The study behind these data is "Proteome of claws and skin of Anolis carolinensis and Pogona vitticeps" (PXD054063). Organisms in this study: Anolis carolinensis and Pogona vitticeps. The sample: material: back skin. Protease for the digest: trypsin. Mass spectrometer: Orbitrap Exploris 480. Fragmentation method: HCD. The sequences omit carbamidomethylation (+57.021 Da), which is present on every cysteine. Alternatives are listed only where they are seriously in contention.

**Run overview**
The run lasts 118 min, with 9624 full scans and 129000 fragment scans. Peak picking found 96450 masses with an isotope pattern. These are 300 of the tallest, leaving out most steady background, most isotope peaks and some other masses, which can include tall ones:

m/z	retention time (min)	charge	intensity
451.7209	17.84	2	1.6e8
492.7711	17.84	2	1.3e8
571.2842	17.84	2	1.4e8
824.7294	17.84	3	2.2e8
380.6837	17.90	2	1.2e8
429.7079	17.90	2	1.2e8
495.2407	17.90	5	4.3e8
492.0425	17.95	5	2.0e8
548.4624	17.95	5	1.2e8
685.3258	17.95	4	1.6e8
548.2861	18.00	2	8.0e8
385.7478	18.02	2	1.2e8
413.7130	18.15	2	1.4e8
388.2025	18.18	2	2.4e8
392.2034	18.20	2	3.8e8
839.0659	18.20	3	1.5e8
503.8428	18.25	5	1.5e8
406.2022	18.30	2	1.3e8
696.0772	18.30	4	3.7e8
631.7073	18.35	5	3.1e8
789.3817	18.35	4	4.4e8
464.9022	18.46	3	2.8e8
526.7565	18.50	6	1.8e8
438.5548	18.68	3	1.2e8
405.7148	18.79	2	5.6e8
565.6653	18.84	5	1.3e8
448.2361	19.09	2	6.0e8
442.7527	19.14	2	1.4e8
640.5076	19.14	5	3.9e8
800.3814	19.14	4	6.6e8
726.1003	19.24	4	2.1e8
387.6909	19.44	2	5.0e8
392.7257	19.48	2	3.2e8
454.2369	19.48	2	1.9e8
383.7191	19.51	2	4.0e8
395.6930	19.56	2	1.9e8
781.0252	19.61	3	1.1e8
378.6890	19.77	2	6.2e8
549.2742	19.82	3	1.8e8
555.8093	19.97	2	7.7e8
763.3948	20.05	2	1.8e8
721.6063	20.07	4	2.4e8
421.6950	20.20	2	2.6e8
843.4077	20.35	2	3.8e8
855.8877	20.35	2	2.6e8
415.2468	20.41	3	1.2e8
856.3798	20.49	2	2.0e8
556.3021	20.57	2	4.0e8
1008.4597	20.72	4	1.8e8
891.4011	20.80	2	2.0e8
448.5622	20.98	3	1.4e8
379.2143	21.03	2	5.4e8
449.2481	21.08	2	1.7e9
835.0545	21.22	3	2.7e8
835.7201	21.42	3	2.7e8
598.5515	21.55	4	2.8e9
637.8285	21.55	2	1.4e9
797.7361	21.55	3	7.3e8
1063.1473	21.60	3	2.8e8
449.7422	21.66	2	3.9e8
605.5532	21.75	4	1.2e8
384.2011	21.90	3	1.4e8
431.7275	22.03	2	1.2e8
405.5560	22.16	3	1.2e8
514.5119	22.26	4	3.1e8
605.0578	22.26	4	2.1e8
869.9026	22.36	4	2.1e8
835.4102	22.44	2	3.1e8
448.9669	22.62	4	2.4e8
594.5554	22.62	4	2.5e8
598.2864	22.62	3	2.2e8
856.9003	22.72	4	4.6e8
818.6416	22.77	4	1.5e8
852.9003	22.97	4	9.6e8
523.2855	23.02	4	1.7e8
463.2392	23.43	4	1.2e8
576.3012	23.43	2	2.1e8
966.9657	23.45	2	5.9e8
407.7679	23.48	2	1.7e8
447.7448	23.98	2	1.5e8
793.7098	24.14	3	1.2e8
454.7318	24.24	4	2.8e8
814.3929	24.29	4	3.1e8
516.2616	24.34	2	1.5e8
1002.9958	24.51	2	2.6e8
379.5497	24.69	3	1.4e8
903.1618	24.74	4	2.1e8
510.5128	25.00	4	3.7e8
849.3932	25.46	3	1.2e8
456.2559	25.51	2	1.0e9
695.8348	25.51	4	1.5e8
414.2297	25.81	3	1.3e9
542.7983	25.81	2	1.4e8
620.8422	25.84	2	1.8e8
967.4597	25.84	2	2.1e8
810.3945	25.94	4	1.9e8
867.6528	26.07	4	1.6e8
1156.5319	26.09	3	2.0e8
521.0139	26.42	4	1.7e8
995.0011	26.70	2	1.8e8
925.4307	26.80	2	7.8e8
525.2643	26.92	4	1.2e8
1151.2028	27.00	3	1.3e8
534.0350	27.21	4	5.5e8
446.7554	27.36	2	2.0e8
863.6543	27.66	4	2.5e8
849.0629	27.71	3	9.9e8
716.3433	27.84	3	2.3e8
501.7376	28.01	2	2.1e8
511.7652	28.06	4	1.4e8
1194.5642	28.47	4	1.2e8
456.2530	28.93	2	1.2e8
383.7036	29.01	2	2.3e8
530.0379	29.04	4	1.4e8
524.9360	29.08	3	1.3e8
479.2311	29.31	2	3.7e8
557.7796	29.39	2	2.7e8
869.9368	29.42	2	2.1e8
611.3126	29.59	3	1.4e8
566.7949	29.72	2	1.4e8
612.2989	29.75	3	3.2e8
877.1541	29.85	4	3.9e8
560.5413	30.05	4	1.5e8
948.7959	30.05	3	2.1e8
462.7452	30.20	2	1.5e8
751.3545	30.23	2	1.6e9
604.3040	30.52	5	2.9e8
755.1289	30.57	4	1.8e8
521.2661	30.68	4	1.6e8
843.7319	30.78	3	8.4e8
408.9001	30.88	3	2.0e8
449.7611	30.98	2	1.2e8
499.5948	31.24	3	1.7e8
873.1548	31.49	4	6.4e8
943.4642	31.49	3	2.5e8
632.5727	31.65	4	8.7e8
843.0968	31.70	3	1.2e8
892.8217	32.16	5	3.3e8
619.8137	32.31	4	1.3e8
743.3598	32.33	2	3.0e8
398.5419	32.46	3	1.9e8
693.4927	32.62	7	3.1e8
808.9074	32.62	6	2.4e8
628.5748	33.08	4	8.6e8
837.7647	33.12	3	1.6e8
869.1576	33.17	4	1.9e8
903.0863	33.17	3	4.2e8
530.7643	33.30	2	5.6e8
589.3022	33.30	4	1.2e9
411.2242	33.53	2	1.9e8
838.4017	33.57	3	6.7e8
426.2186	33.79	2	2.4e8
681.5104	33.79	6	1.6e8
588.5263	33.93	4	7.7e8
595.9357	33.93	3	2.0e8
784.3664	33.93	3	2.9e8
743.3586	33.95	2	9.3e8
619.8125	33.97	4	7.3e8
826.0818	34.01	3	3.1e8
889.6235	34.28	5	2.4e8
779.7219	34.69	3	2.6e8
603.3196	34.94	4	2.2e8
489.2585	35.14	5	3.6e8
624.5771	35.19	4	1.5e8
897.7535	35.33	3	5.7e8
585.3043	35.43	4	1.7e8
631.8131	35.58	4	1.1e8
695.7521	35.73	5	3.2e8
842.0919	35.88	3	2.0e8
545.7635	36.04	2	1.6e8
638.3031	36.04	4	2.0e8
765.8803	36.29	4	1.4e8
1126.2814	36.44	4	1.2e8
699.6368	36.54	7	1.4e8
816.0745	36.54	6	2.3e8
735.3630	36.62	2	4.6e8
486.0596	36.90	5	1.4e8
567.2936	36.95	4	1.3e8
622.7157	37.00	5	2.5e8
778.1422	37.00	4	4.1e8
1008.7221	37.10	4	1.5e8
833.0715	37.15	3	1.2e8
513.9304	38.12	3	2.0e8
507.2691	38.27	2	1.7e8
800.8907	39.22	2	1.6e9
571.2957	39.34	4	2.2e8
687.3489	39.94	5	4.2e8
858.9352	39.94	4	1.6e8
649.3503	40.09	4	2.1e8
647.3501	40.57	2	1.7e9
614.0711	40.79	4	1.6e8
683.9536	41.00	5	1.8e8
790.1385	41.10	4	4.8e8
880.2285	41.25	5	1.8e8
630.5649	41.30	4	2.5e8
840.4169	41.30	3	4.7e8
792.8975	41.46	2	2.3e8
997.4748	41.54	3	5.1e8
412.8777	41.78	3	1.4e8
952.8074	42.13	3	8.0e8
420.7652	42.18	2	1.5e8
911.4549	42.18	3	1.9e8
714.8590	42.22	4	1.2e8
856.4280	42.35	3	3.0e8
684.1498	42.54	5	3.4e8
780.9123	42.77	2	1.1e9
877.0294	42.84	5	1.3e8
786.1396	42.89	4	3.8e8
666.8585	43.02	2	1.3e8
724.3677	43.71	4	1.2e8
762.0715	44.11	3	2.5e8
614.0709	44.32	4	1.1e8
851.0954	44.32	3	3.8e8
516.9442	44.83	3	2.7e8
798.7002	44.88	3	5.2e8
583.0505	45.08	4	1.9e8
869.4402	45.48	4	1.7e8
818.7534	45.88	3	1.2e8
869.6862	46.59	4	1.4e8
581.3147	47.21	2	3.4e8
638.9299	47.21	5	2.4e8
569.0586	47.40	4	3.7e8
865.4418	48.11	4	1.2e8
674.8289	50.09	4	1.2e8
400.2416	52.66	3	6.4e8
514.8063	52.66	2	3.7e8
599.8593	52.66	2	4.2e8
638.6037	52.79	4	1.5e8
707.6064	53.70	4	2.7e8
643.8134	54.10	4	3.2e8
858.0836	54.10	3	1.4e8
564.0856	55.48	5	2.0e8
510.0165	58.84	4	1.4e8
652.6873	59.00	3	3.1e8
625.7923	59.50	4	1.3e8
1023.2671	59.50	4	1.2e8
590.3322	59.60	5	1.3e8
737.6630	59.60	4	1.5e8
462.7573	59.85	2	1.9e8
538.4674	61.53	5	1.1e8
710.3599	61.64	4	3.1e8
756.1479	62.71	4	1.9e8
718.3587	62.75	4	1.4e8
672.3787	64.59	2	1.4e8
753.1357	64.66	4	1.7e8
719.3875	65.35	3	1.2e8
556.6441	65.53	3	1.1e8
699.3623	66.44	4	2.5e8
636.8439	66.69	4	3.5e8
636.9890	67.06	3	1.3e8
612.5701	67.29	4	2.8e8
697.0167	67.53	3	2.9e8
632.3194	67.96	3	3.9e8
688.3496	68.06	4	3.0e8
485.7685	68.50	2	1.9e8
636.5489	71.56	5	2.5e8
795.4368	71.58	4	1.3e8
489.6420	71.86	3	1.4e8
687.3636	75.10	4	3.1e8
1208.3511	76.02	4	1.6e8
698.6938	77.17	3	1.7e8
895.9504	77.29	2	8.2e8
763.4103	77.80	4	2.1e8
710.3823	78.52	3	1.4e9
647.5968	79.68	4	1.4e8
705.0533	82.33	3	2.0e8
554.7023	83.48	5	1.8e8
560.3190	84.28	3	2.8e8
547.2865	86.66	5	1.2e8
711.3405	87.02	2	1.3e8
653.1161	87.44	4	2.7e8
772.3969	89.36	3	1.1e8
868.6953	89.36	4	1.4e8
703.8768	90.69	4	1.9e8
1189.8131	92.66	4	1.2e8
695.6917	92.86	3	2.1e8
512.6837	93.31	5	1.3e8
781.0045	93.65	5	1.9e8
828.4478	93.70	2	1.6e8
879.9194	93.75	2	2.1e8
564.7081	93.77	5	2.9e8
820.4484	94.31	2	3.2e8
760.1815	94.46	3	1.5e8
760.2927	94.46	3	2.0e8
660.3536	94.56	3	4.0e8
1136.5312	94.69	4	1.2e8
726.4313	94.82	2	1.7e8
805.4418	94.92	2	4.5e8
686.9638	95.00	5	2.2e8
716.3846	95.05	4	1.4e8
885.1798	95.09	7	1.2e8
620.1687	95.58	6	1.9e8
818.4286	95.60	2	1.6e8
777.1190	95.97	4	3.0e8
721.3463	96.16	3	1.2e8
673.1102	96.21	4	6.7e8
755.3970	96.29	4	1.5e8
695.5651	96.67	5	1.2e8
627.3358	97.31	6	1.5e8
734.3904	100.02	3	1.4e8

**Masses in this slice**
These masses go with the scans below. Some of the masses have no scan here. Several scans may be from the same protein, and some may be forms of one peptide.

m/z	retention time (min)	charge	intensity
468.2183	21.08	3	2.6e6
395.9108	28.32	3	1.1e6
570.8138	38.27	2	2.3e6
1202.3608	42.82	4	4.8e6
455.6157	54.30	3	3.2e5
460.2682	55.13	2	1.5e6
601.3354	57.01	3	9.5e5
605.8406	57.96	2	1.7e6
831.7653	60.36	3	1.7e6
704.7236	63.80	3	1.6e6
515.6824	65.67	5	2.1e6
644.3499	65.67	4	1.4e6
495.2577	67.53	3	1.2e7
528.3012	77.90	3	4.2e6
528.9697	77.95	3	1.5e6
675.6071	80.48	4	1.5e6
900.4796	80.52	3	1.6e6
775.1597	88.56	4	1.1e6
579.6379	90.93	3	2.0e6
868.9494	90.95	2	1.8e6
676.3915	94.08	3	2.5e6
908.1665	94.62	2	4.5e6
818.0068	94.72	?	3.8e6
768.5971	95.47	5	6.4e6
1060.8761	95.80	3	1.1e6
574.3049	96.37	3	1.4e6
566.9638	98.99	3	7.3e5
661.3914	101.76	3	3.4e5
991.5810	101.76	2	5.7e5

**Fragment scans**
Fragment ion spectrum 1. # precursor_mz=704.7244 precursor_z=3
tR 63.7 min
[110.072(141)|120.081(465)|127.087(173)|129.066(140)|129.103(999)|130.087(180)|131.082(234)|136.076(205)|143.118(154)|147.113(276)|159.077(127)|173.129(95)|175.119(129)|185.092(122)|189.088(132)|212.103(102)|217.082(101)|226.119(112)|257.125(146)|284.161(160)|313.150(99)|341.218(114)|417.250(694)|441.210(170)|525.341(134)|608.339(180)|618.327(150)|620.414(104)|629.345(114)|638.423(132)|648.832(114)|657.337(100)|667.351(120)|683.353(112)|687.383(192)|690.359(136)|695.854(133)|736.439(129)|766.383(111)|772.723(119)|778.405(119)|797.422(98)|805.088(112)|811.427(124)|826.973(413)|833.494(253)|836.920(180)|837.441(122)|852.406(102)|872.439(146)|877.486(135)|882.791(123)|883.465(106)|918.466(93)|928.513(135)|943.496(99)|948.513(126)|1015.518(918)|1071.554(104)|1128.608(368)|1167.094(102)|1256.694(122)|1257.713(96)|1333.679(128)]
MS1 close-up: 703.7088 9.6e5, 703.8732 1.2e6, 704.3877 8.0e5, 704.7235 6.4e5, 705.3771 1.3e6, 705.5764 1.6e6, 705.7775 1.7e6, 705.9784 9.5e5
Interpretation: GAQTTPVSLKLPSNVVEGSAR selected as M+1
Posterior probability: 99%
Next best: none
Peaks accounted for: 129.066 -> b2, 175.119 -> y1, 257.125 -> b3, 284.161 -> internal-PVS, 441.210 -> b5-H2O, 525.341 -> internal-PVSLK, 618.327 -> y6, 638.423 -> internal-PVSLKL, 826.973 -> y16 2+, 837.441 -> b9-H2O, 918.466 -> y9, 1015.518 -> y10, 1128.608 -> y11, 1256.694 -> y12

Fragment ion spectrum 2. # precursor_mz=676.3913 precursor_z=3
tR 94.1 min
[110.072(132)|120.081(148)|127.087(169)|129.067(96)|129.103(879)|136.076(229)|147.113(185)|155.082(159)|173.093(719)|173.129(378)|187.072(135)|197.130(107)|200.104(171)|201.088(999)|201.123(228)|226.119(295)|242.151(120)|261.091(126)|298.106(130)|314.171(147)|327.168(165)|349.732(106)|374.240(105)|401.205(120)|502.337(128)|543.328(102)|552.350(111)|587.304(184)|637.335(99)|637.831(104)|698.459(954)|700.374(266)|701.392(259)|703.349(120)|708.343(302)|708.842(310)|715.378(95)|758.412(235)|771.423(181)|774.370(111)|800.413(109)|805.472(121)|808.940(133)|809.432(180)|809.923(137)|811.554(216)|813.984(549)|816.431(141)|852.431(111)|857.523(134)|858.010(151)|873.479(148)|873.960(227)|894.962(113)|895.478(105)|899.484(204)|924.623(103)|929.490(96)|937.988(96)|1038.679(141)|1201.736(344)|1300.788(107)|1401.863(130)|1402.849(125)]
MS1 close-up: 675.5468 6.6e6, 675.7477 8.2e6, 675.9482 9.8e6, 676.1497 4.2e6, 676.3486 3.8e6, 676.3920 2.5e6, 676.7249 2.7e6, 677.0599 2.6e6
Interpretation: AELSPQTVYNLLPVKNLK
Posterior probability: 99%
Next best: none
Peaks accounted for: 129.103 -> y1-H2O, 136.076 -> immonium Y, 147.113 -> y1, 173.093 -> a2, 201.088 -> b2, 314.171 -> b3, 327.168 -> internal-PQT, 349.732 -> y6 2+, 374.240 -> y3, 401.205 -> b4, 502.337 -> y4, 552.350 -> internal-PVKNL, 698.459 -> y6, 805.472 -> y14-NH3 2+, 813.984 -> y14 2+, 924.623 -> y8, 1038.679 -> y9, 1201.736 -> y10, 1300.788 -> y11, 1401.863 -> y12

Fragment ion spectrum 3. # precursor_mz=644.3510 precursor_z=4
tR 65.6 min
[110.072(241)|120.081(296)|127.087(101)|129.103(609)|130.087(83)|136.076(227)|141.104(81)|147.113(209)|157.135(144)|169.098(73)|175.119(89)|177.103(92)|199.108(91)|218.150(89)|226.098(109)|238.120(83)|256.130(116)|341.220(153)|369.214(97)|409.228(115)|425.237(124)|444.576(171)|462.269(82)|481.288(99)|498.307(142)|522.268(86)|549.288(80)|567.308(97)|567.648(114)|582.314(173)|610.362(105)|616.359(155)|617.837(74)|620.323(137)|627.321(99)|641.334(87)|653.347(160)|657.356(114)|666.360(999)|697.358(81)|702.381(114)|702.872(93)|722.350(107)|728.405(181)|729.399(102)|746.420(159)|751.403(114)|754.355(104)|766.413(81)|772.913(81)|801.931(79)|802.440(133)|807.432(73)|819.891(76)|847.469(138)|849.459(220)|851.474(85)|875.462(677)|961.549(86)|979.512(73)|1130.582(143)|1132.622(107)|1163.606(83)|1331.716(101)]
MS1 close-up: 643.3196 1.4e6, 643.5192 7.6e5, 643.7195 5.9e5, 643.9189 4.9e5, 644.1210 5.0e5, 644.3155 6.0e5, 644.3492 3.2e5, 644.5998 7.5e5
Interpretation: VRLEFTEPTGLPASDTHLHLAAAK
Posterior probability: 99%
Next best: none
Peaks accounted for: 110.072 -> immonium H, 120.081 -> b2-NH3 2+, 129.103 -> y1-H2O, 130.087 -> y1-NH3, 141.104 -> internal-PA-CO, 147.113 -> y1, 169.098 -> internal-PA, 199.108 -> internal-PT, 218.150 -> y2, 238.120 -> internal-PTG-H2O, 256.130 -> internal-PTG, 369.214 -> internal-PTGL, 444.576 -> y13 3+, 481.288 -> y9 2+, 498.307 -> b4, 567.308 -> y17 3+, 582.314 -> y11 2+, 610.362 -> y6, 617.837 -> y12 2+, 657.356 -> y13-H2O 2+, 666.360 -> y13 2+, 728.405 -> b6-H2O, 729.399 -> b6-NH3, 746.420 -> b6, 751.403 -> y15 2+, 801.931 -> y16 2+, 802.440 -> y16 2+ M+1, 847.469 -> a7, 875.462 -> b7, 961.549 -> y9, 1130.582 -> b10, 1163.606 -> y11, 1331.716 -> y13

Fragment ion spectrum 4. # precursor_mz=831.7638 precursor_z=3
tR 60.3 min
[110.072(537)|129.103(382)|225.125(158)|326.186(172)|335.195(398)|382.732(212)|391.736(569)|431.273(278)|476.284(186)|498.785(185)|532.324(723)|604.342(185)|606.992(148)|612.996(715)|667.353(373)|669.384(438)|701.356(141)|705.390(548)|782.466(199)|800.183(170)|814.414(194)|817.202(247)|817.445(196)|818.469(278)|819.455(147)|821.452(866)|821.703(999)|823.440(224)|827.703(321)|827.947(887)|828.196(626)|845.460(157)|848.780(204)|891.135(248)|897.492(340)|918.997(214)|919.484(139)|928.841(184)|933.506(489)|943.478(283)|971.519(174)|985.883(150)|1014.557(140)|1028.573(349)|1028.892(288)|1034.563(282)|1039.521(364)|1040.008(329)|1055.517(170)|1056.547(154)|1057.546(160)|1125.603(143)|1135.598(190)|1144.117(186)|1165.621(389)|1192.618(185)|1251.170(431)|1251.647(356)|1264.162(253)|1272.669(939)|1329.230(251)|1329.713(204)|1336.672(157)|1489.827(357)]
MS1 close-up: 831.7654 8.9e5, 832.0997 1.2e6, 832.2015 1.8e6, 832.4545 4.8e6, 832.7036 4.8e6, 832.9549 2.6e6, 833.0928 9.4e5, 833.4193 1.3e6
Interpretation: IKEEGTGVELTGSGTTDITQTLSR
Posterior probability: 99%
Next best: none
Peaks accounted for: 476.284 -> y4, 604.342 -> y5, 705.390 -> y6, 818.469 -> y7, 933.506 -> y8, 943.478 -> b9, 1034.563 -> y9, 1039.521 -> b10-NH3, 1056.547 -> b10, 1057.546 -> b10 M+1, 1135.598 -> y10, 1192.618 -> y11, 1336.672 -> y13

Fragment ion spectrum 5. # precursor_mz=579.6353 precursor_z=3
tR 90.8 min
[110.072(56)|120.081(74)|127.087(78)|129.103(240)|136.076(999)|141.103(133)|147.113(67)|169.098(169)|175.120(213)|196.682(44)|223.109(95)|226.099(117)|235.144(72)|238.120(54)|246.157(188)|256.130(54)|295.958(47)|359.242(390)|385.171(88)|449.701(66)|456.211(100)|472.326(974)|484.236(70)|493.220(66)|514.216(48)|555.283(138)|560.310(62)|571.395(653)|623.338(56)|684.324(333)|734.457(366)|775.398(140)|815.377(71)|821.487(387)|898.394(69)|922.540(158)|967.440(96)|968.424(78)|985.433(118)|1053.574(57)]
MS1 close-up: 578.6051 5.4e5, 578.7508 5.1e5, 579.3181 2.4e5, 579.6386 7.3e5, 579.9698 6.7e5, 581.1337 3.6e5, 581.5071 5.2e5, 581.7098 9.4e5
Interpretation: APSAEVEMTSYVLLAR
Posterior probability: 99%
Next best: none
Peaks accounted for: 136.076 -> immonium Y, 141.103 -> a2, 169.098 -> b2, 175.120 -> y1, 238.120 -> b3-H2O, 246.157 -> y2, 256.130 -> b3, 359.242 -> y3, 385.171 -> internal-PSAE, 456.211 -> b5, 472.326 -> y4, 555.283 -> b6, 571.395 -> y5, 684.324 -> b7, 734.457 -> y6, 821.487 -> y7, 898.394 -> b9-H2O, 922.540 -> y8, 985.433 -> b10-H2O, 1053.574 -> y9

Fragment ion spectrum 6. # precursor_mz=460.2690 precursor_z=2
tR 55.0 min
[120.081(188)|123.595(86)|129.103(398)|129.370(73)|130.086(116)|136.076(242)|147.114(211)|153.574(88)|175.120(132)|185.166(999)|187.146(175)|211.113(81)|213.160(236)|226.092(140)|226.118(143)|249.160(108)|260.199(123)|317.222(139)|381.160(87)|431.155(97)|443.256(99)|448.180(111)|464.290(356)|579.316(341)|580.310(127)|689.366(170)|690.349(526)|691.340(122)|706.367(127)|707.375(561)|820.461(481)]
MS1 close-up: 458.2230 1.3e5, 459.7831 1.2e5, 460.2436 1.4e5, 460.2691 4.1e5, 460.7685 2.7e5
Interpretation: VLQDFGLK
Posterior probability: 99%
Next best: none
Peaks accounted for: 120.081 -> immonium F, 129.103 -> y1-H2O, 130.086 -> y1-NH3, 147.114 -> y1, 185.166 -> a2, 213.160 -> b2, 260.199 -> y2, 317.222 -> y3, 464.290 -> y4, 579.316 -> y5, 689.366 -> y6-H2O, 690.349 -> y6-NH3, 707.375 -> y6, 820.461 -> y7

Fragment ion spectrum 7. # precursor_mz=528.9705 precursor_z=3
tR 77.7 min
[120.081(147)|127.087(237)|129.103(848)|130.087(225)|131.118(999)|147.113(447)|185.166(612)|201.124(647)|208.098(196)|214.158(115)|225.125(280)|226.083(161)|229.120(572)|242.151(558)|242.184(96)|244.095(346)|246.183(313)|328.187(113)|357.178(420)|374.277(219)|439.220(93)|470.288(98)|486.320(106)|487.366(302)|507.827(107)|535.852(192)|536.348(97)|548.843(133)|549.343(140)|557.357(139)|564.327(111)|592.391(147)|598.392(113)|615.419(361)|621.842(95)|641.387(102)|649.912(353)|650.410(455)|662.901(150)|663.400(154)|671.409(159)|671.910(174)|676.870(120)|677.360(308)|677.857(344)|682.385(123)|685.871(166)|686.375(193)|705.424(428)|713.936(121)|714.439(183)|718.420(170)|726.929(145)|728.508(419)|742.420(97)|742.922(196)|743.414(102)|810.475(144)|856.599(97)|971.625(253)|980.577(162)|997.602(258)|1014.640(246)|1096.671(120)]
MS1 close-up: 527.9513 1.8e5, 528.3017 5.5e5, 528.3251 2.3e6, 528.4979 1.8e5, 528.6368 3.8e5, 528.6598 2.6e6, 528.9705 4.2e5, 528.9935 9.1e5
Interpretation: VLQDFGLKVFTSTK selected as M+2
Posterior probability: 99%
Next best: none
Peaks accounted for: 120.081 -> immonium F, 129.103 -> y1-H2O, 130.087 -> y1-NH3, 147.113 -> y1, 185.166 -> a2, 439.220 -> b4-NH3, 564.327 -> y10 2+, 621.842 -> y11 2+, 676.870 -> y12-H2O 2+, 677.360 -> y12-NH3 2+, 677.857 -> y12-NH3 2+ M+1, 682.385 -> y6, 685.871 -> y12 2+, 686.375 -> y12 2+ M+1, 742.420 -> y13 2+, 742.922 -> y13 2+ M+1, 810.475 -> y7, 980.577 -> y9

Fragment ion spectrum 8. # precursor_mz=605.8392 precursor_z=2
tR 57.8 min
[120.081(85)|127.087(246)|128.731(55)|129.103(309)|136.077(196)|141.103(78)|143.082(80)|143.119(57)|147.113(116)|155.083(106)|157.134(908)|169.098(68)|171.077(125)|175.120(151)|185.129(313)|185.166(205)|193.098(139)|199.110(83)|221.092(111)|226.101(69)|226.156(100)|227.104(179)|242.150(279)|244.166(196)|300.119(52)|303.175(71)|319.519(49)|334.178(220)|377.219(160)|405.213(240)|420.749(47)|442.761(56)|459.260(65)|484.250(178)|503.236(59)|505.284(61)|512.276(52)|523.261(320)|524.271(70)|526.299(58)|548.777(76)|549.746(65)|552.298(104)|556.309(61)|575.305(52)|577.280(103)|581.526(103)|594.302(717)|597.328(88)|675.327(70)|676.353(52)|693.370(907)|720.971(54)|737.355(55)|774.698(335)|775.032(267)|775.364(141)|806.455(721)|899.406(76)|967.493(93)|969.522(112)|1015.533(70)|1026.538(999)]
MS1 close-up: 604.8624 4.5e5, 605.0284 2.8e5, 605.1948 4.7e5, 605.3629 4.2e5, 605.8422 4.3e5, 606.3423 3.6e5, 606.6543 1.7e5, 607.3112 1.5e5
Interpretation: AIGYLVAGYQR
Posterior probability: 99%
Next best: none
Peaks accounted for: 136.077 -> immonium Y, 157.134 -> a2, 175.120 -> y1, 185.129 -> b2, 193.098 -> internal-GY-CO, 221.092 -> internal-GY, 242.150 -> b3, 303.175 -> y2, 334.178 -> internal-IGY, 377.219 -> a4, 405.213 -> b4, 523.261 -> y4, 577.280 -> y5-NH3, 594.302 -> y5, 597.328 -> prec-NH3 2+, 676.353 -> y6-NH3, 693.370 -> y6, 806.455 -> y7, 969.522 -> y8, 1026.538 -> y9

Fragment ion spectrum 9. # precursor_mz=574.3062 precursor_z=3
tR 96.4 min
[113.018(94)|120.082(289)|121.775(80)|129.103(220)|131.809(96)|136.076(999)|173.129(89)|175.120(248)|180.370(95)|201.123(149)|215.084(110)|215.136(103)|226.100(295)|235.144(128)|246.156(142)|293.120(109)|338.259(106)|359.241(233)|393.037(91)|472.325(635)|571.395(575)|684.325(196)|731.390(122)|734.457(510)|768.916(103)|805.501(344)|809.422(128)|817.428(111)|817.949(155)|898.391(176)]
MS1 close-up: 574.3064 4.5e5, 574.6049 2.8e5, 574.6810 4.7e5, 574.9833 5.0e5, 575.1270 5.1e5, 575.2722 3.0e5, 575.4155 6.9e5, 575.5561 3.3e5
Interpretation: APSAEVEMTAYVLLAR
Posterior probability: 99%
Next best: none
Peaks accounted for: 136.076 -> immonium Y, 175.120 -> y1, 246.156 -> y2, 359.241 -> y3, 472.325 -> y4, 571.395 -> y5, 684.325 -> b7, 734.457 -> y6, 805.501 -> y7, 898.391 -> b9-H2O

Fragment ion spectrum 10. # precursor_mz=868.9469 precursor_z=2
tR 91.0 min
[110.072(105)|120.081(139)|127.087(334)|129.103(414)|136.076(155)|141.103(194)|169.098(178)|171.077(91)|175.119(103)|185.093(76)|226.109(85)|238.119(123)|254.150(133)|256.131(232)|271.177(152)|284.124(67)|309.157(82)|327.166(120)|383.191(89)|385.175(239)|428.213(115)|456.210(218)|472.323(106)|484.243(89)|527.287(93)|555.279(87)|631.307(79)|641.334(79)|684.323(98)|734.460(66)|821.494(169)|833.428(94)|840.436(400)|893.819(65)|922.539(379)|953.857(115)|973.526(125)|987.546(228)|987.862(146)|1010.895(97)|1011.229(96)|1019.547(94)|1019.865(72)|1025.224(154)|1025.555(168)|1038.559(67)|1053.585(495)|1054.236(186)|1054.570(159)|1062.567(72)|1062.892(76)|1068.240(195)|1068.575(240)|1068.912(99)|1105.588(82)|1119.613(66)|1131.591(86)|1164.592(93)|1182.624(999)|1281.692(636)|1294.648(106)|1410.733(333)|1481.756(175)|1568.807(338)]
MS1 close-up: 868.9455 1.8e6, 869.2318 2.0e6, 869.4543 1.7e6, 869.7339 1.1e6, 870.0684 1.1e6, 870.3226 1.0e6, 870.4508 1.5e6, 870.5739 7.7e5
Same neutral mass as scan 5, in a different charge state and at about the same time. Shared peaks include that scan's b6, b7, y1, y4, y6, y7, y8 and y9.
Interpretation: APSAEVEMTSYVLLAR
Posterior probability: 90%
Next best: none
Peaks accounted for: 136.076 -> immonium Y, 141.103 -> a2, 169.098 -> b2, 175.119 -> y1, 185.093 -> internal-PS, 238.119 -> b3-H2O, 256.131 -> b3, 309.157 -> b4-H2O, 327.166 -> b4, 385.175 -> internal-PSAE, 428.213 -> a5, 456.210 -> b5, 472.323 -> y4, 484.243 -> internal-PSAEV, 527.287 -> y9 2+, 555.279 -> b6, 684.323 -> b7, 734.460 -> y6, 821.494 -> y7, 833.428 -> y15 2+, 922.539 -> y8, 1053.585 -> y9, 1182.624 -> y10, 1281.692 -> y11, 1410.733 -> y12, 1481.756 -> y13, 1568.807 -> y14

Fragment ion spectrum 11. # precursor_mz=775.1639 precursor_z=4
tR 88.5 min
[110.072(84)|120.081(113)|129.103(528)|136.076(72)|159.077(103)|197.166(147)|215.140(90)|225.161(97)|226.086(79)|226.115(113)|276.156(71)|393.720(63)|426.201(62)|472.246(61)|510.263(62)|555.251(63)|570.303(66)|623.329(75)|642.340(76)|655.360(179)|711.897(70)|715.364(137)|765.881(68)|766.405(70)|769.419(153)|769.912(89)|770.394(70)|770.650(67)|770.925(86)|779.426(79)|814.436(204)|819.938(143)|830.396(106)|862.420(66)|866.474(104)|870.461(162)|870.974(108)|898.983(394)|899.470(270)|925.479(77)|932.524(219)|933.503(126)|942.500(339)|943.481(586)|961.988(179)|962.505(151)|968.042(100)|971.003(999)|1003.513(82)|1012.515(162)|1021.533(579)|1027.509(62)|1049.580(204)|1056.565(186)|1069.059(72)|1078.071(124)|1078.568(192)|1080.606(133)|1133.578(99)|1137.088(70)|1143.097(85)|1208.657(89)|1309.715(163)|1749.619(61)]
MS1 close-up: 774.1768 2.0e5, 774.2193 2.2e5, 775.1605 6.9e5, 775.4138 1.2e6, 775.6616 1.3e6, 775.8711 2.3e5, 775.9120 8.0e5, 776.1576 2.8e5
Interpretation: IKEEGTGVELTGSGTTDITQTLSRLSFEK
Posterior probability: 90%
Next best: none
Peaks accounted for: 120.081 -> immonium F, 129.103 -> y1-H2O, 159.077 -> internal-GT, 215.140 -> internal-LT, 225.161 -> b2-NH3, 276.156 -> y2, 472.246 -> b9 2+, 510.263 -> y4, 570.303 -> b11-H2O 2+, 623.329 -> y5, 655.360 -> y11 2+, 711.897 -> y12 2+, 715.364 -> b7, 769.419 -> y13 2+, 770.650 -> prec-H2O 4+, 779.426 -> y6, 814.436 -> b8, 819.938 -> y14 2+, 866.474 -> y7, 870.461 -> y15 2+, 898.983 -> y16 2+, 925.479 -> b9-H2O, 942.500 -> y17 2+, 943.481 -> b9, 961.988 -> y18-H2O 2+, 962.505 -> y18-NH3 2+, 971.003 -> y18 2+, 1012.515 -> y19-H2O 2+, 1021.533 -> y19 2+, 1056.565 -> b10, 1069.059 -> y20-H2O 2+, 1078.071 -> y20 2+, 1078.568 -> y20 2+ M+1, 1080.606 -> y9, 1133.578 -> y21-H2O 2+, 1208.657 -> y10, 1309.715 -> y11

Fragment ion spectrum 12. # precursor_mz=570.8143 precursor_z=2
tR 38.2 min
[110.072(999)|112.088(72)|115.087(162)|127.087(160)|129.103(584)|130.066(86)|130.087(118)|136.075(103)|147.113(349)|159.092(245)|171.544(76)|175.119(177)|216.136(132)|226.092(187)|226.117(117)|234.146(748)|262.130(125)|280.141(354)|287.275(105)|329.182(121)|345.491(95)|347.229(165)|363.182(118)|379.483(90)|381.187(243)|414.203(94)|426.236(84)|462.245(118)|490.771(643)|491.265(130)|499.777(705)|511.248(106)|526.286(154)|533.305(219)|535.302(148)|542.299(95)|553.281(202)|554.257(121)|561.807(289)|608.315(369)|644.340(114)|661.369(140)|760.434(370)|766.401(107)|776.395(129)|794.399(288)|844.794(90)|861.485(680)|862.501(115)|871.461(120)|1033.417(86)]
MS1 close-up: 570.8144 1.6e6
Interpretation: AAHTVQWLSK
Posterior probability: 99%
Next best: none
Peaks accounted for: 110.072 -> immonium H, 115.087 -> a2, 129.103 -> y1-H2O, 130.087 -> y1-NH3, 147.113 -> y1, 159.092 -> immonium W, 216.136 -> y2-H2O, 234.146 -> y2, 262.130 -> b3-H2O, 280.141 -> b3, 329.182 -> internal-TVQ, 347.229 -> y3, 363.182 -> b4-H2O, 381.187 -> b4, 462.245 -> b5-H2O, 490.771 -> y8-H2O 2+, 491.265 -> y8-NH3 2+, 499.777 -> y8 2+, 526.286 -> y9-H2O 2+, 533.305 -> y4, 535.302 -> y9 2+, 561.807 -> prec-H2O 2+, 608.315 -> b6, 644.340 -> y5-NH3, 661.369 -> y5, 760.434 -> y6, 766.401 -> a7, 776.395 -> b7-H2O, 794.399 -> b7, 861.485 -> y7

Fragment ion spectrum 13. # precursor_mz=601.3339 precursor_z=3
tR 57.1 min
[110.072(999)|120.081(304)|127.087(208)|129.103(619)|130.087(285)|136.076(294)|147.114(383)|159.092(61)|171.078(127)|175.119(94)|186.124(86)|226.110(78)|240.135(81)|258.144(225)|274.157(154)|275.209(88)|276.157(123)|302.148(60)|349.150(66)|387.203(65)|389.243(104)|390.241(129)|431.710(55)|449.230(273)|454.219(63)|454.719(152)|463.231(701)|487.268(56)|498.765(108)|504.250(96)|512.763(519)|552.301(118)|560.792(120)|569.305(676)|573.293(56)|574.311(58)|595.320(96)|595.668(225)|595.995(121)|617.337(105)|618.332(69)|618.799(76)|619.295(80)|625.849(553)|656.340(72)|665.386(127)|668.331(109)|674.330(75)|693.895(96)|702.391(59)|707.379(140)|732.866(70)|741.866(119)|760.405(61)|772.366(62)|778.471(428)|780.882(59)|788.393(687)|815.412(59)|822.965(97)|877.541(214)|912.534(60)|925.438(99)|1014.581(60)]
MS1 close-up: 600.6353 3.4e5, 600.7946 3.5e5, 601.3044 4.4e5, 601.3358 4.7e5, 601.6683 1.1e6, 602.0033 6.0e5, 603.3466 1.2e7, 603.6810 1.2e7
Interpretation: RTEVSTNHVLLYLEK
Posterior probability: 99%
Next best: none
Peaks accounted for: 110.072 -> immonium H, 129.103 -> y1-H2O, 130.087 -> y1-NH3, 136.076 -> immonium Y, 147.114 -> y1, 258.144 -> y2-H2O, 276.157 -> y2, 387.203 -> b3, 389.243 -> y3, 390.241 -> internal-LLY, 454.219 -> b8-H2O 2+, 454.719 -> b8-NH3 2+, 463.231 -> b8 2+, 504.250 -> b9-NH3 2+, 512.763 -> b9 2+, 552.301 -> y4, 560.792 -> b10-NH3 2+, 569.305 -> b10 2+, 573.293 -> b5, 595.320 -> prec-H2O 3+, 617.337 -> b11-NH3 2+, 625.849 -> b11 2+, 656.340 -> b6-H2O, 665.386 -> y5, 707.379 -> b12 2+, 778.471 -> y6, 788.393 -> b7, 877.541 -> y7, 925.438 -> b8, 1014.581 -> y8

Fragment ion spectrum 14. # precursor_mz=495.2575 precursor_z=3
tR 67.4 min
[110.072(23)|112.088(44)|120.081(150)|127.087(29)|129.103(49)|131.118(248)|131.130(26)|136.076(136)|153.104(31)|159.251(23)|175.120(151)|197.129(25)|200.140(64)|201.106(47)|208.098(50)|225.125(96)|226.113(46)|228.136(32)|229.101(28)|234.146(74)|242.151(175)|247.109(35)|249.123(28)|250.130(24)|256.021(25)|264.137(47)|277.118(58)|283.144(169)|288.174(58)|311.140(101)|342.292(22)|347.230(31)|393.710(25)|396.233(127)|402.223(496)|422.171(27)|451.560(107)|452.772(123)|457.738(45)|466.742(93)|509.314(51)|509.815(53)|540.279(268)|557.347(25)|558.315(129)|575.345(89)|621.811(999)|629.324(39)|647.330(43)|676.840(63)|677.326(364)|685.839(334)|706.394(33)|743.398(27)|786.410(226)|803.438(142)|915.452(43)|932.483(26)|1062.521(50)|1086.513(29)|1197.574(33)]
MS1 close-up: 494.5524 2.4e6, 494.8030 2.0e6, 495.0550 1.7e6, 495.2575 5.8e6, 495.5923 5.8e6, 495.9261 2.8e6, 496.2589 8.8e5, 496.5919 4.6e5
Interpretation: IQYFEPMPFRR
Posterior probability: 99%
Next best: none
Peaks accounted for: 112.088 -> immonium R-NH3, 120.081 -> immonium F, 136.076 -> immonium Y, 175.120 -> y1, 201.106 -> internal-PM-CO, 225.125 -> b2-NH3, 229.101 -> internal-PM, 242.151 -> b2, 249.123 -> internal-FE-CO, 277.118 -> internal-FE, 283.144 -> internal-YF-CO, 288.174 -> y4 2+, 311.140 -> internal-YF, 393.710 -> y6-NH3 2+, 402.223 -> y6 2+, 457.738 -> y7-H2O 2+, 466.742 -> y7 2+, 540.279 -> y8 2+, 558.315 -> y4-NH3, 575.345 -> y4, 621.811 -> y9 2+, 629.324 -> internal-PMPFR, 676.840 -> y10-H2O 2+, 677.326 -> y10-NH3 2+, 685.839 -> y10 2+, 786.410 -> y6-NH3, 803.438 -> y6, 915.452 -> y7-NH3, 932.483 -> y7, 1062.521 -> y8-NH3

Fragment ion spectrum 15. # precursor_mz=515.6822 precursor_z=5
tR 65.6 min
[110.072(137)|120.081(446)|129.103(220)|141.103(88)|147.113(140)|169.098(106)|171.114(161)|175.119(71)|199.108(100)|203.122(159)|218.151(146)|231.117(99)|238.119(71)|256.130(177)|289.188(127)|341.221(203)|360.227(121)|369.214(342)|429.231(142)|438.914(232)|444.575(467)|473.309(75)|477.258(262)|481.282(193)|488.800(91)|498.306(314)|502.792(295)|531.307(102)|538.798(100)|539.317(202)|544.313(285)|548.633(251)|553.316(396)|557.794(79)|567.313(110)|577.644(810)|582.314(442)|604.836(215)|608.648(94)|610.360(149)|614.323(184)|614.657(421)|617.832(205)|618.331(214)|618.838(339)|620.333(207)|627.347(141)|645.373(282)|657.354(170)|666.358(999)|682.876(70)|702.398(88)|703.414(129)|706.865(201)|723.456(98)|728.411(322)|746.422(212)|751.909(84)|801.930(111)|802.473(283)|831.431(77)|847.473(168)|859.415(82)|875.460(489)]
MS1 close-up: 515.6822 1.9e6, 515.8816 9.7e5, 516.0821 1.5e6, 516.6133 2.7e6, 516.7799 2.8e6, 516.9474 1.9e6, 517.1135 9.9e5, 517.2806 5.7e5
Same neutral mass as scan 3, in a different charge state and at about the same time. Shared peaks include that scan's y2, y9 2+, y11 2+, y12 2+, y13 2+, y13 3+, y16 2+ and y17 3+.
Interpretation: VRLEFTEPTGLPASDTHLHLAAAK
Posterior probability: 99%
Next best: none
Peaks accounted for: 110.072 -> immonium H, 120.081 -> b2-NH3 2+, 129.103 -> y1-H2O, 141.103 -> internal-PA-CO, 147.113 -> y1, 169.098 -> internal-PA, 171.114 -> internal-GL, 199.108 -> internal-PT, 218.151 -> y2, 238.119 -> internal-PTG-H2O, 256.130 -> internal-PTG, 289.188 -> y3, 360.227 -> y4, 369.214 -> internal-PTGL, 429.231 -> b7-H2O 2+, 444.575 -> y13 3+, 473.309 -> y5, 481.282 -> y9 2+, 498.306 -> b4, 538.798 -> y10 2+, 567.313 -> y17 3+, 582.314 -> y11 2+, 617.832 -> y12 2+, 618.331 -> y12 2+ M+1, 645.373 -> b5, 657.354 -> y13-H2O 2+, 666.358 -> y13 2+, 723.456 -> y7, 728.411 -> b6-H2O, 746.422 -> b6, 801.930 -> y16 2+, 847.473 -> a7, 875.460 -> b7

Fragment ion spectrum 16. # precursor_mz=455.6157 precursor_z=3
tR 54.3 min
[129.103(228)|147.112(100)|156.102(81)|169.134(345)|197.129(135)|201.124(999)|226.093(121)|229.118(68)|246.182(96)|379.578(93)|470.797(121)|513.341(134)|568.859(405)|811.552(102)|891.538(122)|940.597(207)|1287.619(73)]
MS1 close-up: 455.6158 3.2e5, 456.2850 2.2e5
Interpretation: DIPVEGLKPAVVK
Posterior probability: 90%
Next best: none
Peaks accounted for: 129.103 -> y1-H2O, 147.112 -> y1, 169.134 -> internal-PV-CO, 197.129 -> internal-PV, 201.124 -> a2, 229.118 -> b2, 246.182 -> y2, 470.797 -> y9 2+, 513.341 -> y5, 568.859 -> y11 2+, 811.552 -> y8, 940.597 -> y9

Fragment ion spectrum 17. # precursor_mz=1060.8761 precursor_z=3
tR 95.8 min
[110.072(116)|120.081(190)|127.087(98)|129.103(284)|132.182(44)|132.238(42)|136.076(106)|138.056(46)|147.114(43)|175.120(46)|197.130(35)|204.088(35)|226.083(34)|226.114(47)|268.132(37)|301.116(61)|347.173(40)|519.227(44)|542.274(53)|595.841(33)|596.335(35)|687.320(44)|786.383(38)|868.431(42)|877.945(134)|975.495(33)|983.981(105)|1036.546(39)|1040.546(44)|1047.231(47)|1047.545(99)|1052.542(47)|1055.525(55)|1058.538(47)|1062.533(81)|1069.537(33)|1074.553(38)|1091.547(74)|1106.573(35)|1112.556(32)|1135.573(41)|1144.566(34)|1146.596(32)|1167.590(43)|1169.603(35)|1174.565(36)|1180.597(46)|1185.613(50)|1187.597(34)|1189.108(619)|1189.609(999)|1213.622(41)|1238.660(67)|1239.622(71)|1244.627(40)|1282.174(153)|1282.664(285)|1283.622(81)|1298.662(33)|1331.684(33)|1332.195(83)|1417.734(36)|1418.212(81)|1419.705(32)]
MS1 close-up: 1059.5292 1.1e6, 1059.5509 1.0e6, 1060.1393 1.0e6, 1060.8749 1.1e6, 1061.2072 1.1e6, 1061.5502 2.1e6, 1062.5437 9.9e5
Interpretation: FAQGDVSVPVTIPDSITEWRAGAFCLSTR
Posterior probability: 90%
Next best: none
Peaks accounted for: 120.081 -> immonium F, 175.120 -> y1, 301.116 -> internal-QGD, 347.173 -> b3, 519.227 -> b5, 687.320 -> b7-H2O, 786.383 -> b8-H2O, 877.945 -> y15 2+, 983.981 -> y17 2+, 1091.547 -> b20-NH3 2+, 1135.573 -> b21 2+, 1180.597 -> y21-NH3 2+, 1189.108 -> y21 2+, 1189.609 -> y21 2+ M+1, 1238.660 -> y22 2+, 1282.174 -> y23 2+, 1331.684 -> y24 2+, 1332.195 -> y24 2+ M+1, 1417.734 -> y26 2+

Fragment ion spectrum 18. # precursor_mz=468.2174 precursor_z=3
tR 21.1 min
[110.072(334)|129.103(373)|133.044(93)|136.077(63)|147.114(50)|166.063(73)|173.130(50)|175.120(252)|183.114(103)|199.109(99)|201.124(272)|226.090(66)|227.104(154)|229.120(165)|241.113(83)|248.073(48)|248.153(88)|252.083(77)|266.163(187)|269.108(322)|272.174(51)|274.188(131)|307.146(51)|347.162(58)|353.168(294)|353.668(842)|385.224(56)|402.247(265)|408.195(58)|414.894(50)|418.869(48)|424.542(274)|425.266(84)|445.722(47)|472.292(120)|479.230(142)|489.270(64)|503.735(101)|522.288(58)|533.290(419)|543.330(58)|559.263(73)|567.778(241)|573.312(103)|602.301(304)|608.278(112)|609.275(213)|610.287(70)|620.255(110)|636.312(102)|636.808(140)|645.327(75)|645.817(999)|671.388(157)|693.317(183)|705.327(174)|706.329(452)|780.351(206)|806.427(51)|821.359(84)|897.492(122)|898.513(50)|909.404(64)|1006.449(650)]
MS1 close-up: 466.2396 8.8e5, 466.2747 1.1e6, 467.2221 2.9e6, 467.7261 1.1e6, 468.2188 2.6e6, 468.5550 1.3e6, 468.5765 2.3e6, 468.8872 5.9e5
Interpretation: MHKPESCMQVR
Posterior probability: 90%
Next best: none
Peaks accounted for: 110.072 -> immonium H, 133.044 -> immonium C(cam), 175.120 -> y1, 241.113 -> a2, 269.108 -> b2, 274.188 -> y2, 347.162 -> y5 2+, 385.224 -> y3-NH3, 402.247 -> y3, 424.542 -> y10 3+, 533.290 -> y4, 559.263 -> y9-NH3 2+, 567.778 -> y9 2+, 636.312 -> y10 2+, 636.808 -> y10 2+ M+1, 693.317 -> y5, 780.351 -> y6, 909.404 -> y7, 1006.449 -> y8
Probably co-isolated: LDPEATCK [z=2] - 147.114 -> y1, 229.120 -> b2, 307.146 -> y2, 408.195 -> y3, 479.230 -> y4, 608.278 -> y5, 705.327 -> y6

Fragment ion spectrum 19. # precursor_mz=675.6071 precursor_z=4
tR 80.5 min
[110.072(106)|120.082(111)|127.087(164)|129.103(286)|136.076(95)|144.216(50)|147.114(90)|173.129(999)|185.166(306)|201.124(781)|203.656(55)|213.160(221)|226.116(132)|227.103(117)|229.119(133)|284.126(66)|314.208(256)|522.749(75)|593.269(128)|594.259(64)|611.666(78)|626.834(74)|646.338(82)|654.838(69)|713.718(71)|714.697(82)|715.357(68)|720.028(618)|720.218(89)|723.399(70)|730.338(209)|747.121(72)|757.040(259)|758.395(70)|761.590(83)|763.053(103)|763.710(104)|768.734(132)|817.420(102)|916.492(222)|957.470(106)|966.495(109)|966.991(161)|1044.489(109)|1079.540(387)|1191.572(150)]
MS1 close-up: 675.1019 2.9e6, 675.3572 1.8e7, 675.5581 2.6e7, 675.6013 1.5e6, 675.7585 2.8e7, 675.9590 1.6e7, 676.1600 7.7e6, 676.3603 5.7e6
Interpretation: SLLVEPEGIEKDVVFSNLHCAGSAK
Posterior probability: 90%
Next best: none
Peaks accounted for: 110.072 -> immonium H, 120.082 -> immonium F, 129.103 -> y1-H2O, 147.114 -> y1, 173.129 -> a2, 185.166 -> internal-LV-CO, 201.124 -> b2, 213.160 -> internal-LV, 227.103 -> internal-EP, 229.119 -> internal-VE, 284.126 -> internal-PEG, 314.208 -> b3, 522.749 -> y10 2+, 593.269 -> y6, 720.028 -> y20 3+, 730.338 -> y7, 763.053 -> y21 3+, 957.470 -> y9, 966.495 -> y18 2+, 966.991 -> y18 2+ M+1, 1044.489 -> y10, 1079.540 -> y20 2+, 1191.572 -> y11

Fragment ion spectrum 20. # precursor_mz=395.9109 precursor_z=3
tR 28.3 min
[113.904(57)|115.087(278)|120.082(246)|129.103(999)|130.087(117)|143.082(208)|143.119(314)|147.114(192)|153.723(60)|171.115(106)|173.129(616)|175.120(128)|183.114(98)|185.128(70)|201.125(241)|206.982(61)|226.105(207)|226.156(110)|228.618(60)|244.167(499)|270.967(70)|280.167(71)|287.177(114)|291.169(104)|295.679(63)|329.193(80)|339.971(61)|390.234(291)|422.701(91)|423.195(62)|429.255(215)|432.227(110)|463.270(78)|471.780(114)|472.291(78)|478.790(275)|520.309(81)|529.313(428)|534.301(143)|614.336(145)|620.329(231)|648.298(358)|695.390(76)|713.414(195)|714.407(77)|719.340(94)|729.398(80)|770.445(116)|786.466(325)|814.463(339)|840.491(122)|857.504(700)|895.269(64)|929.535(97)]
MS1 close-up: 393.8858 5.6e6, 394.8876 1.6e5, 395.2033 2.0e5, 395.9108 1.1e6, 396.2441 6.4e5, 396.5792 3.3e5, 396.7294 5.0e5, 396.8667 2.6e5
Interpretation: KTVAWRVTPK
Posterior probability: 99%
Next best: none
Peaks accounted for: 129.103 -> y1-H2O, 130.087 -> y1-NH3, 147.114 -> y1, 226.156 -> y2-H2O, 244.167 -> y2, 390.234 -> prec-NH3 3+, 429.255 -> y7 2+, 463.270 -> b8-NH3 2+, 471.780 -> b8 2+, 478.790 -> y8 2+, 520.309 -> b9 2+, 529.313 -> y9 2+, 786.466 -> y6, 857.504 -> y7

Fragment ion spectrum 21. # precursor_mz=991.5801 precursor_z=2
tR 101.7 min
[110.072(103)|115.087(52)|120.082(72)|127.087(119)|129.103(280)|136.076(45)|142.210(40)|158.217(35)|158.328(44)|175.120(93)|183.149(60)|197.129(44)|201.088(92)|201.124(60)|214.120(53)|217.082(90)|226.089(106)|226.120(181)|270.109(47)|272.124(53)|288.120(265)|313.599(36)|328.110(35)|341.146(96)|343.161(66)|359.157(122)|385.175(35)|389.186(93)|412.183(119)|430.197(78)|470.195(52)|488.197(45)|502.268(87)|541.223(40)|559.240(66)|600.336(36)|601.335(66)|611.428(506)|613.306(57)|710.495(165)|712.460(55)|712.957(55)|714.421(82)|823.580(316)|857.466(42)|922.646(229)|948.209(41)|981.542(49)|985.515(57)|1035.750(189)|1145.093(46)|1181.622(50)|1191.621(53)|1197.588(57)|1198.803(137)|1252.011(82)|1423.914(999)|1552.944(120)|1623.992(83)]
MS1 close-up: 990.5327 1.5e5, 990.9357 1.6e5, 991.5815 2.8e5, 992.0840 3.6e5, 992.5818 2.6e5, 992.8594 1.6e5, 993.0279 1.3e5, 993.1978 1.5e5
Interpretation: SEAAAEPQYLVLVPLLIR
Posterior probability: 50%
Next best: SEAAAEPQYLVLVPILIR 50%
Peaks accounted for (best match): 136.076 -> immonium Y, 175.120 -> y1, 197.129 -> internal-VP, 201.088 -> internal-EA, 214.120 -> internal-AAA, 217.082 -> b2, 226.120 -> internal-PQ, 270.109 -> b3-H2O, 272.124 -> internal-EAA, 288.120 -> b3, 341.146 -> b4-H2O, 343.161 -> internal-EAAA, 359.157 -> b4, 389.186 -> internal-PQY, 412.183 -> b5-H2O, 430.197 -> b5, 502.268 -> internal-PQYL, 541.223 -> b6-H2O, 559.240 -> b6, 601.335 -> internal-PQYLV, 611.428 -> y5, 710.495 -> y6, 712.460 -> y12 2+, 712.957 -> y12 2+ M+1, 714.421 -> internal-PQYLVL, 823.580 -> y7, 922.646 -> y8, 1198.803 -> y10, 1423.914 -> y12, 1552.944 -> y13, 1623.992 -> y14

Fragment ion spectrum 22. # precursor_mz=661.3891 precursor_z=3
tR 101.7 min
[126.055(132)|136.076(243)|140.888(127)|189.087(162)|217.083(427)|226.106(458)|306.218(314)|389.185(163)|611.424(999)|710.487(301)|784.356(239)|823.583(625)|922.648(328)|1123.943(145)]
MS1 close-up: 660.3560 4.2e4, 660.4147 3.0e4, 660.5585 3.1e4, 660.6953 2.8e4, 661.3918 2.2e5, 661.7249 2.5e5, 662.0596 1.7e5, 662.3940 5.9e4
Interpretation: SEAAAEPQYLVLVPLLIR
Posterior probability: 45%
Next best: SEAAAEPQYLVLVPILIR 45%
Peaks accounted for (best match): 136.076 -> immonium Y, 189.087 -> a2, 217.083 -> b2, 306.218 -> y5 2+, 389.185 -> internal-PQY, 611.424 -> y5, 710.487 -> y6, 784.356 -> b8, 823.583 -> y7, 922.648 -> y8

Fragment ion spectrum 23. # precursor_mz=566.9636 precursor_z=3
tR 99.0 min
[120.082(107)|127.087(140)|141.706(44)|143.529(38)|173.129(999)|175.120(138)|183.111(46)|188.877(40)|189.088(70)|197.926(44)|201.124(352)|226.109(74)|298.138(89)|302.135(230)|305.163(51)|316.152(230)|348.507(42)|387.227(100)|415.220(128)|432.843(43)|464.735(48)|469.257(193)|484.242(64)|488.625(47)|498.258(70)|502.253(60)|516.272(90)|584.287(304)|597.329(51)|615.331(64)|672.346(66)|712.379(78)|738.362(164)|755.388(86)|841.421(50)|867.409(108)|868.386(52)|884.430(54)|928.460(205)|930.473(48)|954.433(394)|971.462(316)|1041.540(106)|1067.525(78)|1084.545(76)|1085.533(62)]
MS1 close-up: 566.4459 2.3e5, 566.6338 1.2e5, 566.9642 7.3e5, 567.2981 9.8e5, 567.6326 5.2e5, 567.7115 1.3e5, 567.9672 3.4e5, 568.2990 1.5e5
Interpretation: SLISDVISEK(carb)DFFR
Posterior probability: 90%
Next best: none
Peaks accounted for: 120.082 -> immonium F, 173.129 -> a2, 175.120 -> y1, 183.111 -> b2-H2O, 201.124 -> b2, 298.138 -> internal-ISD-H2O, 302.135 -> internal-SDV, 305.163 -> y2-NH3, 316.152 -> internal-ISD, 415.220 -> internal-ISDV, 469.257 -> y3, 498.258 -> b5-H2O, 516.272 -> b5, 584.287 -> y4, 597.329 -> b6-H2O, 615.331 -> b6, 738.362 -> y5-NH3, 755.388 -> y5, 867.409 -> y6-NH3, 884.430 -> y6, 954.433 -> y7-NH3, 971.462 -> y7, 1067.525 -> y8-NH3, 1084.545 -> y8

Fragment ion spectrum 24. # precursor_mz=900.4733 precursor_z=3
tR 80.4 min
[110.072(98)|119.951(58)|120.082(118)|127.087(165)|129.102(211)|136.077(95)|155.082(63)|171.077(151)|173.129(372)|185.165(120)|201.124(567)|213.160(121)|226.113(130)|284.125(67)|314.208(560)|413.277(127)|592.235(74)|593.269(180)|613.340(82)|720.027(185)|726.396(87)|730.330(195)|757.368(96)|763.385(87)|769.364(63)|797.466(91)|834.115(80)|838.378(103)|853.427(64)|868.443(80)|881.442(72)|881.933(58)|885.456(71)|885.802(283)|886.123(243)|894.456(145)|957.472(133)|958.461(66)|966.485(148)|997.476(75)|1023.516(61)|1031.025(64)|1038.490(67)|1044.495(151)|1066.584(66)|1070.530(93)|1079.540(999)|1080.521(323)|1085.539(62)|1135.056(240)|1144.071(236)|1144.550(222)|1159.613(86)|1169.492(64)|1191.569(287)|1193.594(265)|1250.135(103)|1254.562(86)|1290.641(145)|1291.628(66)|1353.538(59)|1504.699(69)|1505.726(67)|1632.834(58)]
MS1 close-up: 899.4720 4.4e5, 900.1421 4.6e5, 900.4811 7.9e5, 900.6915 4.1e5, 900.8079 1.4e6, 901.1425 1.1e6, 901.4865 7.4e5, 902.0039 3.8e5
Same neutral mass as scan 19, at another charge and at about the same time. Shared peaks include scan 19's b3, y6, y7, y9, y10, y11, y18 2+ and y20 2+.
Interpretation: SLLVEPEGIEKDVVFSNLHCAGSAK
Posterior probability: 90%
Next best: none
Peaks accounted for: 110.072 -> immonium H, 120.082 -> immonium F, 129.102 -> y1-H2O, 173.129 -> a2, 185.165 -> internal-LV-CO, 201.124 -> b2, 213.160 -> internal-LV, 284.125 -> internal-PEG, 314.208 -> b3, 413.277 -> b4, 593.269 -> y6, 730.330 -> y7, 881.442 -> y16 2+, 894.456 -> prec-H2O 3+, 957.472 -> y9, 966.485 -> y18 2+, 1031.025 -> y19 2+, 1044.495 -> y10, 1070.530 -> y20-H2O 2+, 1079.540 -> y20 2+, 1135.056 -> y21-H2O 2+, 1144.071 -> y21 2+, 1191.569 -> y11, 1193.594 -> y22 2+, 1250.135 -> y23 2+, 1290.641 -> y12, 1504.699 -> y14, 1632.834 -> y15

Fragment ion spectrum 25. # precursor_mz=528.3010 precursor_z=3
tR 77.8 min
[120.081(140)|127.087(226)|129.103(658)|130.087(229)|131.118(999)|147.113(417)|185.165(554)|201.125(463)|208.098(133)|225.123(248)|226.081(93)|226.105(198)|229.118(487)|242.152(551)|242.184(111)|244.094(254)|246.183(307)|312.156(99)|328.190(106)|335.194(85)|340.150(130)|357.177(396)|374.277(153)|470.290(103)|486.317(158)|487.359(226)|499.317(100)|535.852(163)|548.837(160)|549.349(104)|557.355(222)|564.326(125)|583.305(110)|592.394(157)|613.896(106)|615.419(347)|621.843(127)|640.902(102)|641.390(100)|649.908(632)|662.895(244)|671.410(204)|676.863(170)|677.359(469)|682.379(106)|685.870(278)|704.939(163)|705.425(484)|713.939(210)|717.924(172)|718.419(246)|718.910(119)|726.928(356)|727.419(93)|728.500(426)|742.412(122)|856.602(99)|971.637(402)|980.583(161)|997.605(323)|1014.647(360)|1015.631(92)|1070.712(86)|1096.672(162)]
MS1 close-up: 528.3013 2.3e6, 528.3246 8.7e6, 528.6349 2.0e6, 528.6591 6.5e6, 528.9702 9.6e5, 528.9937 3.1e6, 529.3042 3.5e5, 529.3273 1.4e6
Interpretation: VLQDFGLKVFTSTK
Posterior probability: 99%
Next best: none
Peaks accounted for: 120.081 -> immonium F, 129.103 -> y1-H2O, 130.087 -> y1-NH3, 147.113 -> y1, 185.165 -> a2, 335.194 -> y3, 564.326 -> y10 2+, 583.305 -> y5, 621.843 -> y11 2+, 676.863 -> y12-H2O 2+, 677.359 -> y12-NH3 2+, 682.379 -> y6, 685.870 -> y12 2+, 742.412 -> y13 2+, 980.583 -> y9

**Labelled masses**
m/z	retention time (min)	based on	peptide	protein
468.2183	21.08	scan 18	MHKPESCMQVR	Alpha-2-macroglobulin-like (A0ABM5FGS4)
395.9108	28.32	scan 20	KTVAWRVTPK	Alpha-2-macroglobulin-like (A0ABM5FGS4)
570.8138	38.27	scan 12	AAHTVQWLSK	Alpha-2-macroglobulin-like (A0ABM5FGS4)
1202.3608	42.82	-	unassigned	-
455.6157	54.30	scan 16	DIPVEGLKPAVVK	Alpha-2-macroglobulin-like (A0ABM5FGS4)
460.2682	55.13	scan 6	VLQDFGLK	Alpha-2-macroglobulin-like (A0ABM5FGS4)
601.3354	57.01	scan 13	RTEVSTNHVLLYLEK	Alpha-2-macroglobulin-like (A0ABM5FGS4)
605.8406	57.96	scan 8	AIGYLVAGYQR	Alpha-2-macroglobulin-like (A0ABM5FGS4)
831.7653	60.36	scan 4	IKEEGTGVELTGSGTTDITQTLSR	Alpha-2-macroglobulin-like (A0ABM5FGS4)
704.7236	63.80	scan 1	GAQTTPVSLKLPSNVVEGSAR selected as M+1	Alpha-2-macroglobulin-like (A0ABM5FGS4)
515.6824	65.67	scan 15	VRLEFTEPTGLPASDTHLHLAAAK	Alpha-2-macroglobulin-like (A0ABM5FGS4)
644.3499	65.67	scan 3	VRLEFTEPTGLPASDTHLHLAAAK	Alpha-2-macroglobulin-like (A0ABM5FGS4)
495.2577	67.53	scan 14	IQYFEPMPFRR	Alpha-2-macroglobulin-like (A0ABM5FGS4)
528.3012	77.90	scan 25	VLQDFGLKVFTSTK	Alpha-2-macroglobulin-like (A0ABM5FGS4)
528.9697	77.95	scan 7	VLQDFGLKVFTSTK selected as M+2	Alpha-2-macroglobulin-like (A0ABM5FGS4)
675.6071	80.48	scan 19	SLLVEPEGIEKDVVFSNLHCAGSAK	Alpha-2-macroglobulin-like (A0ABM5FGS4)
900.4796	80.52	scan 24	SLLVEPEGIEKDVVFSNLHCAGSAK	Alpha-2-macroglobulin-like (A0ABM5FGS4)
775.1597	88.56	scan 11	IKEEGTGVELTGSGTTDITQTLSRLSFEK	Alpha-2-macroglobulin-like (A0ABM5FGS4)
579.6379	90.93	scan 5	APSAEVEMTSYVLLAR	Alpha-2-macroglobulin-like (A0ABM5FGS4)
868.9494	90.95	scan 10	APSAEVEMTSYVLLAR	Alpha-2-macroglobulin-like (A0ABM5FGS4)
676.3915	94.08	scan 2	AELSPQTVYNLLPVKNLK	Alpha-2-macroglobulin-like (A0ABM5FGS4)
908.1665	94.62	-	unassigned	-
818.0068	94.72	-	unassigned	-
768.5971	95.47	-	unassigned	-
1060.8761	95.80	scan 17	FAQGDVSVPVTIPDSITEWRAGAFCLSTR	a variant or close relative of Alpha-2-macroglobulin-like (A0ABM5FGS4)
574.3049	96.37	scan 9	APSAEVEMTAYVLLAR	a variant or close relative of Alpha-2-macroglobulin-like (A0ABM5FGS4)
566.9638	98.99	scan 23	SLISDVISEK(carb)DFFR	Alpha-2-macroglobulin-like (A0ABM5FGS4)
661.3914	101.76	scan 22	SEAAAEPQYLVLVPLLIR (I or L uncertain)	Alpha-2-macroglobulin-like (A0ABM5FGS4)
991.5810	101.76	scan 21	SEAAAEPQYLVLVPLLIR (I or L uncertain)	Alpha-2-macroglobulin-like (A0ABM5FGS4)

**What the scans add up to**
- Scans 1, 2, 3, 4, 5, 6, 7, 8, 9, 10, 11, 12, 13, 14, 15, 16, 17, 18, 19, 20, 21, 22, 23, 24 and 25: 20 peptides of Alpha-2-macroglobulin-like (LOC110071443, A0ABM5FGS4) or of its close relatives.